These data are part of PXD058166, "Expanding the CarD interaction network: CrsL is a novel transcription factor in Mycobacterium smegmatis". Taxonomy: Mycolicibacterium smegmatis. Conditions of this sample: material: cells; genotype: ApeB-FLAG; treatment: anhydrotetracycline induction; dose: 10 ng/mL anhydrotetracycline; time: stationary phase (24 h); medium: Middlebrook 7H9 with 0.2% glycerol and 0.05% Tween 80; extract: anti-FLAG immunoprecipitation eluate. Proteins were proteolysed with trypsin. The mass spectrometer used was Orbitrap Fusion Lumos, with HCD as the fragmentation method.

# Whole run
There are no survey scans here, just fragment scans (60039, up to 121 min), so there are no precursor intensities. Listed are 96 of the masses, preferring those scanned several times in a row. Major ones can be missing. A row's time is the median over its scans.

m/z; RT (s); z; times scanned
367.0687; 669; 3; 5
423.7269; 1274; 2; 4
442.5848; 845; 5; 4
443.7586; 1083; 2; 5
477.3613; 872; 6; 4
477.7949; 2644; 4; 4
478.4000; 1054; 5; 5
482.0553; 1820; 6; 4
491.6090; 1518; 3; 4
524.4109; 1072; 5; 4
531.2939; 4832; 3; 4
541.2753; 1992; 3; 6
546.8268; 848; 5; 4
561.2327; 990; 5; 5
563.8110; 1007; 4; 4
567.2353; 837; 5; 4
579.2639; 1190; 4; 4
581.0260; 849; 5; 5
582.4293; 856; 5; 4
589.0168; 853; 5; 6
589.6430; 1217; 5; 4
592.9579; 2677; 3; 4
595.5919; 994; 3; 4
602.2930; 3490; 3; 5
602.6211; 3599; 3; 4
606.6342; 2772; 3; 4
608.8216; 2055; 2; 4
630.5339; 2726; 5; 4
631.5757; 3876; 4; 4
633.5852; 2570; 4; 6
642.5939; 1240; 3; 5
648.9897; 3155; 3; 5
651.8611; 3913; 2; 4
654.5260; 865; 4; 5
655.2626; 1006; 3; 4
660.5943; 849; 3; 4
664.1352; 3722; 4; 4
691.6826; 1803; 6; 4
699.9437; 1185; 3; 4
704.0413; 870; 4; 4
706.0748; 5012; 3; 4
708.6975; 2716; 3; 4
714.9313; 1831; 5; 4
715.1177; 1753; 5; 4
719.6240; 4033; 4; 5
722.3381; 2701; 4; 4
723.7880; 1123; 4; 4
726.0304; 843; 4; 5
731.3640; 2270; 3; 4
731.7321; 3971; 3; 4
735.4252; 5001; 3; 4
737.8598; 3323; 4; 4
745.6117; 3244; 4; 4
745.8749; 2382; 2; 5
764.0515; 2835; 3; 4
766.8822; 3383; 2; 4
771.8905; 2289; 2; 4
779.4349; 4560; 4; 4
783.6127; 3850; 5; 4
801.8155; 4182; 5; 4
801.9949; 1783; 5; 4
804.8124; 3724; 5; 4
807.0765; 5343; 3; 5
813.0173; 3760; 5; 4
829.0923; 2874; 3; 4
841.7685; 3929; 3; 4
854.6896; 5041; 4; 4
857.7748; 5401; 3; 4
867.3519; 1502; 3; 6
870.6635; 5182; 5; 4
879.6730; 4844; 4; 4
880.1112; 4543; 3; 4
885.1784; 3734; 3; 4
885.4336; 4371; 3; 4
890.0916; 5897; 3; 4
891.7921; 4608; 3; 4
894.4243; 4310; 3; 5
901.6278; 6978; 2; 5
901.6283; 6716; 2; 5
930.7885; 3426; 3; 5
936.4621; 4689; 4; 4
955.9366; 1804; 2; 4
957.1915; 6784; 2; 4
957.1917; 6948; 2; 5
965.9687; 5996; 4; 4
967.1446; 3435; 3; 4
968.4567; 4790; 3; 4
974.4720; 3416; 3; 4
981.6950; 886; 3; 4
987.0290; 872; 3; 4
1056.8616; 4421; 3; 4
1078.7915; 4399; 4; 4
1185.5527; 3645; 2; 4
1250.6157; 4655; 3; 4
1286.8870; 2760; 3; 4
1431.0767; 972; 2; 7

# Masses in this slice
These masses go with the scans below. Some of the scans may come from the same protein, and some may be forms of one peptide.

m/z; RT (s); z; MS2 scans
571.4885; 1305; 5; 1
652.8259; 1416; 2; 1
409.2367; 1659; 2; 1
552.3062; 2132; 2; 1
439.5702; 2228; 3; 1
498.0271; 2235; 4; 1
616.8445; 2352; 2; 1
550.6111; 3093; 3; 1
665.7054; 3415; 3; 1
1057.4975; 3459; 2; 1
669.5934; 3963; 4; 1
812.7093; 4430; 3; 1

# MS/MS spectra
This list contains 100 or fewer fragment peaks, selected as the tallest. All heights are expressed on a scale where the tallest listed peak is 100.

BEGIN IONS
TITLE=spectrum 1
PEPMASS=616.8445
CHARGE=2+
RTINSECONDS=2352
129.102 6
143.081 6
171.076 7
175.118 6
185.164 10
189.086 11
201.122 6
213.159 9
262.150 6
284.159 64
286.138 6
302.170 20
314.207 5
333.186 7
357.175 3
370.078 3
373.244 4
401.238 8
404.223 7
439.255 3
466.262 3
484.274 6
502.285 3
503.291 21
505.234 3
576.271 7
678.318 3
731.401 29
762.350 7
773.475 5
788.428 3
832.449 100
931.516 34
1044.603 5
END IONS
Fragment assignments: 175.118 [y1], 333.186 [y3], 404.223 [y4], 503.291 [y5], 731.401 [y7], 832.449 [y8], 931.516 [y9], 466.262 [y9^2+], 1044.603 [y10], 189.086 [b2], 302.170 [b3], 401.238 [b4], 502.285 [b5], 171.076 [b2-H2O], 284.159 [b3-H2O], 484.274 [b5-H2O], 373.244 [a4], 185.164 [int(LV-CO)], 201.122 [int(VT)], 213.159 [int(LV)], 314.207 [int(TLV)]
Sequences that fit: {"STLVTLDVAGTR": 0.99}
Protein: Uncharacterized protein (MSMEI_6243, I7GGE7)
Likely co-fragmented peptide: IGDLAWAAGDSR, 2+, precursor 616.31. Ions: 262.150 [y2], 286.138 [b3], 505.234 [y5], 576.271 [y6], 762.350 [y7]

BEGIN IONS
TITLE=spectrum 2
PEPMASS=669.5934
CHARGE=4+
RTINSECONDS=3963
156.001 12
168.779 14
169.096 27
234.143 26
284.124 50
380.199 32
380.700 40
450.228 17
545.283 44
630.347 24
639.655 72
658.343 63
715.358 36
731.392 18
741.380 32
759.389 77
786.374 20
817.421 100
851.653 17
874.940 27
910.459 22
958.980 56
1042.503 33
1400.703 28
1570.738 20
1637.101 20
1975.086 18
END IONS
Fragment assignments: 234.143 [y2], 817.421 [y14^2+], 545.283 [y14^3+], 874.940 [y15^2+], 910.459 [y16^2+], 958.980 [y17^2+], 639.655 [y17^3+], 658.343 [b5], 759.389 [b6], 380.199 [b6^2+], 1042.503 [b9], 741.380 [b6-H2O], 630.347 [a5], 731.392 [a6], 169.096 [int(PA)], 284.124 [int(PAD)]
Sequences that fit: {"WRPAFTPADPDEFTARLDELLKS": 0.90}
Protein: Uncharacterized protein (MSMEI_6243, I7GGE7)

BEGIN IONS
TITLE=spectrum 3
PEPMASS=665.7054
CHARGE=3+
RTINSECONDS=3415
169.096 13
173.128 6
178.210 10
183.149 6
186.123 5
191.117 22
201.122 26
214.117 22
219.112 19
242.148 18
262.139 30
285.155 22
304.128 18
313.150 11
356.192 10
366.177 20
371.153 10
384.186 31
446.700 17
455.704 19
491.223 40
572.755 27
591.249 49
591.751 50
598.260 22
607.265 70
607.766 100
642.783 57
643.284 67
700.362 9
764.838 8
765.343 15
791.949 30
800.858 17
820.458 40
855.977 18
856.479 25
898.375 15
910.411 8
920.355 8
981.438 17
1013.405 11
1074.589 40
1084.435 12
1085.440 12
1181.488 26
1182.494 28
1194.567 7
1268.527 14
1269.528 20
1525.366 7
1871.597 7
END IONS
Fragment assignments: 1074.589 [y9], 791.949 [y14^2+], 820.458 [y15^2+], 855.977 [y16^2+], 214.117 [b3], 285.155 [b4], 356.192 [b5], 186.123 [a3], 856.479 [y16^2+ iso1]
Sequences that fit: {"AAAAAGPVAQIPEALRDFVK": 0.90}
Protein: Sensor histidine kinase MtrB (mtrB, A0QTK3)

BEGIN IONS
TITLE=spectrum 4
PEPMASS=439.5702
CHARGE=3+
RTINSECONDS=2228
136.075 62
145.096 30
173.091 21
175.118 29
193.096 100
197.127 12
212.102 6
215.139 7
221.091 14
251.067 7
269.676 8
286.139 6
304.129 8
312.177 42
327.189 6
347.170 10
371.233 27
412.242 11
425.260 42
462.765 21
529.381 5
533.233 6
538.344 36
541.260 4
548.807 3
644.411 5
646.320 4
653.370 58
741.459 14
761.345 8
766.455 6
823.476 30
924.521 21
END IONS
Fragment assignments: 175.118 [y1], 312.177 [y2], 425.260 [y3], 538.344 [y4], 269.676 [y4^2+], 653.370 [y5], 327.189 [y5^2+], 766.455 [y6], 823.476 [y7], 412.242 [y7^2+], 924.521 [y8], 462.765 [y8^2+], 548.807 [y10^2+], 221.091 [b2], 304.129 [b3-H2O], 533.233 [b6-H2O], 646.320 [b7-H2O], 761.345 [b8-H2O], 193.096 [a2], 145.096 [int(TA-CO)], 173.091 [int(TA)], 286.139 [int(GLD)], 136.075 [immonium Y]
Sequences that fit: {"GYTATGLDLLHR": 0.99}
Protein: Uncharacterized protein (MSMEI_6243, I7GGE7)

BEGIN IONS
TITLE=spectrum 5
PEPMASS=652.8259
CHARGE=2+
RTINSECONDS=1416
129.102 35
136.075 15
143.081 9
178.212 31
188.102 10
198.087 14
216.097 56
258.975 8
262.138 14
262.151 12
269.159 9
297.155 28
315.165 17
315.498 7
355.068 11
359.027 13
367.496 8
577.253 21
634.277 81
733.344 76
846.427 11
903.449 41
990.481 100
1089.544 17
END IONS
Fragment assignments: 262.151 [y2], 577.253 [y5], 634.277 [y6], 733.344 [y7], 846.427 [y8], 903.449 [y9], 990.481 [y10], 1089.544 [y11], 216.097 [b2], 315.165 [b3], 198.087 [b2-H2O], 297.155 [b3-H2O], 188.102 [a2]
Sequences that fit: {"NTVSGIVGGEESR": 0.99}
Protein: Sensor histidine kinase MtrB (mtrB, A0QTK3)

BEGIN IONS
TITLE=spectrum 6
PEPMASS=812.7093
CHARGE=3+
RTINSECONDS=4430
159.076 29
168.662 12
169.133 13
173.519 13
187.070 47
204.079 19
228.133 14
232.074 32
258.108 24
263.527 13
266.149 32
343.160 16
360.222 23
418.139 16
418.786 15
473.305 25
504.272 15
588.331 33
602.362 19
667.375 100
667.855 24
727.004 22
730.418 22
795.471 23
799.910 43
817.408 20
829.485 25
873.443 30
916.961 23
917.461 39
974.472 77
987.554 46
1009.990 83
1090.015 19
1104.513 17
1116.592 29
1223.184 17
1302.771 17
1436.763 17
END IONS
Fragment assignments: 602.362 [y5], 730.418 [y6], 829.485 [y7], 987.554 [y9], 1116.592 [y10], 667.855 [y12^2+], 799.910 [y14^2+], 873.443 [y15^2+], 916.961 [y16^2+], 974.472 [y17^2+], 1009.990 [y18^2+], 1090.015 [y19^2+], 727.004 [y19^3+], 187.070 [b2], 258.108 [b3], 418.139 [b4], 159.076 [a2], 204.079 [int(AC[+57.0215]-CO)], 228.133 [int(VQ)], 232.074 [int(AC[+57.0215])], 917.461 [y16^2+ iso1]
Sequences that fit: {"GEAC[+57.0215]ADSFYTAFESAVQKLEGR": 0.99}
Protein: Ribosome hibernation promoting factor (hpf, A0QTK6)

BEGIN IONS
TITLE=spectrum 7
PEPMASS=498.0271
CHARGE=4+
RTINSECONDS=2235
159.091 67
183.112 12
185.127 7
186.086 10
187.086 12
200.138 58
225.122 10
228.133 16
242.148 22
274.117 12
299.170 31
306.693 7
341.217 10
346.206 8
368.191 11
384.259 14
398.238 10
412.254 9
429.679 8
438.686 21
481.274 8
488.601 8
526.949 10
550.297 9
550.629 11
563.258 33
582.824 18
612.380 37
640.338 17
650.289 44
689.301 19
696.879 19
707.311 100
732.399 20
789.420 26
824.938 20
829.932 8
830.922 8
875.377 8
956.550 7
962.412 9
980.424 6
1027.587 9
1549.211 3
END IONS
Fragment assignments: 612.380 [y5], 306.693 [y5^2+], 956.550 [y8], 1027.587 [y9], 582.824 [y10^2+], 640.338 [y11^2+], 696.879 [y12^2+], 732.399 [y13^2+], 488.601 [y13^3+], 789.420 [y14^2+], 824.938 [y15^2+], 550.297 [y15^3+], 228.133 [b2], 341.217 [b3], 412.254 [b4], 200.138 [a2], 384.259 [a4], 550.629 [y15^3+ iso1]
Sequences that fit: {"NLIANAIDHAESKPVQIR": 0.99}
Protein: Sensor histidine kinase MtrB (mtrB, A0QTK3)
Likely co-fragmented peptide: LQGIVSWGSGC[+57.0215]AQK, 3+, precursor 497.59. Ions: 242.148 [b2], 299.170 [b3], 346.206 [y3], 563.258 [y5], 650.289 [y6], 707.311 [y7], 980.424 [y9]

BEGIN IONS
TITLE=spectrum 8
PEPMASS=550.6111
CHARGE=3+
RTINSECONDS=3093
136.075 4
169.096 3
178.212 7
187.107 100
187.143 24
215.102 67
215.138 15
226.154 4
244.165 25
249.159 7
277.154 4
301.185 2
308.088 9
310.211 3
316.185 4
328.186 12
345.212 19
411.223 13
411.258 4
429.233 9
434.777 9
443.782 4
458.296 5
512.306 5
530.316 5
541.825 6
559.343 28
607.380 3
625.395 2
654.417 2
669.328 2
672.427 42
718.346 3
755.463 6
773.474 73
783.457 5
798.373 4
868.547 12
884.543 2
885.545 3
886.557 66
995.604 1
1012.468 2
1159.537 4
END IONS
Fragment assignments: 669.328 [y5], 798.373 [y6], 1012.468 [y8], 1159.537 [y9], 718.346 [y11^2+], 215.138 [b2], 187.143 [a2], 136.075 [immonium Y]
Sequences that fit: {"TIYLFDVELDHER": 0.90}
Protein: Ribosome hibernation promoting factor (hpf, A0QTK6)

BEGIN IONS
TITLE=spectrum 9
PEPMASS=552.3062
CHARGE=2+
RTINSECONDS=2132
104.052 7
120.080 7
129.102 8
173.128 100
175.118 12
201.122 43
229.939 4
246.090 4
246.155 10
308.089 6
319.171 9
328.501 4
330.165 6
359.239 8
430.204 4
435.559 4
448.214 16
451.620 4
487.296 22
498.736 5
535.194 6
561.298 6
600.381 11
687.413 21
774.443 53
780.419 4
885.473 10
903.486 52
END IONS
Fragment assignments: 175.118 [y1], 246.155 [y2], 359.239 [y3], 487.296 [y4], 600.381 [y5], 687.413 [y6], 774.443 [y7], 903.486 [y8], 201.122 [b2], 330.165 [b3], 885.473 [y8-H2O], 173.128 [a2]
Sequences that fit: {"SLESSLQLAR": 0.99}
Protein: Sensor histidine kinase MtrB (mtrB, A0QTK3)

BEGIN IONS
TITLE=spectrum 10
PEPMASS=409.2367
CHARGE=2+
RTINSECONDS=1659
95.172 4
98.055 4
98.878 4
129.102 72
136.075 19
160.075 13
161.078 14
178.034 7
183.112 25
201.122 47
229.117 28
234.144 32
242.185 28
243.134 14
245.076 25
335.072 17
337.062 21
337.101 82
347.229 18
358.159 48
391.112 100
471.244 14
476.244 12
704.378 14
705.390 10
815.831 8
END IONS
Fragment assignments: 234.144 [y2], 347.229 [y3], 704.378 [y6], 229.117 [b2], 358.159 [b3], 471.244 [b4], 201.122 [a2]
Sequences that fit: {"LDELLKS": 0.98}
Protein: Uncharacterized protein (MSMEI_6243, I7GGE7)

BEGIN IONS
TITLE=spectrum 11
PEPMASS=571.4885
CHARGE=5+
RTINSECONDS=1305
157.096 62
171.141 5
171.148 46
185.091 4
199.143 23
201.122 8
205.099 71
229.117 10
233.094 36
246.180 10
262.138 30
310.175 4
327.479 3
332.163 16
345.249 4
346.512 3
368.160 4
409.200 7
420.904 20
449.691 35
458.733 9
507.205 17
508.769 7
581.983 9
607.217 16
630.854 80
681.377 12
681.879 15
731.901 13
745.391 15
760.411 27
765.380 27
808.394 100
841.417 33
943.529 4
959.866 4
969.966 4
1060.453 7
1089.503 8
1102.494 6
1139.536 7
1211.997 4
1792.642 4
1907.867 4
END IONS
Fragment assignments: 246.180 [y2], 345.249 [y3], 630.854 [y11^2+], 420.904 [y11^3+], 681.377 [y12^2+], 731.901 [y13^2+], 760.411 [y14^2+], 765.380 [y21^3+], 808.394 [y22^3+], 841.417 [y23^3+], 233.094 [b2], 332.163 [b3], 205.099 [a2], 171.148 [int(VV-CO)], 199.143 [int(VV)], 201.122 [int(VE-CO)], 229.117 [int(VE)], 681.879 [y12^2+ iso1]
Sequences that fit: {"TMVVEDDRESTAGTTPERPHAEVVVK": 0.90}
Protein: Ribosome hibernation promoting factor (hpf, A0QTK6)

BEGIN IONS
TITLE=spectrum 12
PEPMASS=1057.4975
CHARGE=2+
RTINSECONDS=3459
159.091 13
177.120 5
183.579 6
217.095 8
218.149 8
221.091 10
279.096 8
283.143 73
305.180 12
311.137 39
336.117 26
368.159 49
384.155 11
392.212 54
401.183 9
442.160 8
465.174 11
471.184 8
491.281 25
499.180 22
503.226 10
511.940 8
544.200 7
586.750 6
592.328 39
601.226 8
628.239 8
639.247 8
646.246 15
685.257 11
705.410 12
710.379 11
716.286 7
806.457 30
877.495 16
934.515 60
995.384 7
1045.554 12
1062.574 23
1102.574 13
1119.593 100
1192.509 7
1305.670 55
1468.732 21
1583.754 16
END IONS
Fragment assignments: none
Sequences that fit: no confident match

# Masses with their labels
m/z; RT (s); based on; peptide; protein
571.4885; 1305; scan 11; TMVVEDDRESTAGTTPERPHAEVVVK; hpf
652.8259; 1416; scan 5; NTVSGIVGGEESR; mtrB
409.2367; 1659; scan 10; LDELLKS; Uncharacterized protein (I7GGE7)
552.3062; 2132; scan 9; SLESSLQLAR; mtrB
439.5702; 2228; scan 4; GYTATGLDLLHR; Uncharacterized protein (I7GGE7)
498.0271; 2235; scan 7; NLIANAIDHAESKPVQIR; mtrB
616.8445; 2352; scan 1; STLVTLDVAGTR; Uncharacterized protein (I7GGE7)
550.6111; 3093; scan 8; TIYLFDVELDHER; hpf
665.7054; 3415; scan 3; AAAAAGPVAQIPEALRDFVK; mtrB
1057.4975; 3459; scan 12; unassigned; -
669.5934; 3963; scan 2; WRPAFTPADPDEFTARLDELLKS; Uncharacterized protein (I7GGE7)
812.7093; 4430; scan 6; GEAC[+57.0215]ADSFYTAFESAVQKLEGR; hpf

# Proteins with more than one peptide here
- Scans 1, 2, 4 and 10: 4 peptides of Uncharacterized protein (MSMEI_6243, I7GGE7). These scans cover residues 46-57 and 80-114 of its 114 residues.
- Scans 3, 5, 7 and 9: 4 peptides of Sensor histidine kinase MtrB (mtrB, A0QTK3). These scans cover residues 86-108, 139-158 and 418-435 of its 553 residues.
- Scans 6, 8 and 11: 3 peptides of Ribosome hibernation promoting factor (hpf, A0QTK6). These scans cover residues 11-36, 63-75 and 99-120 of its 230 residues.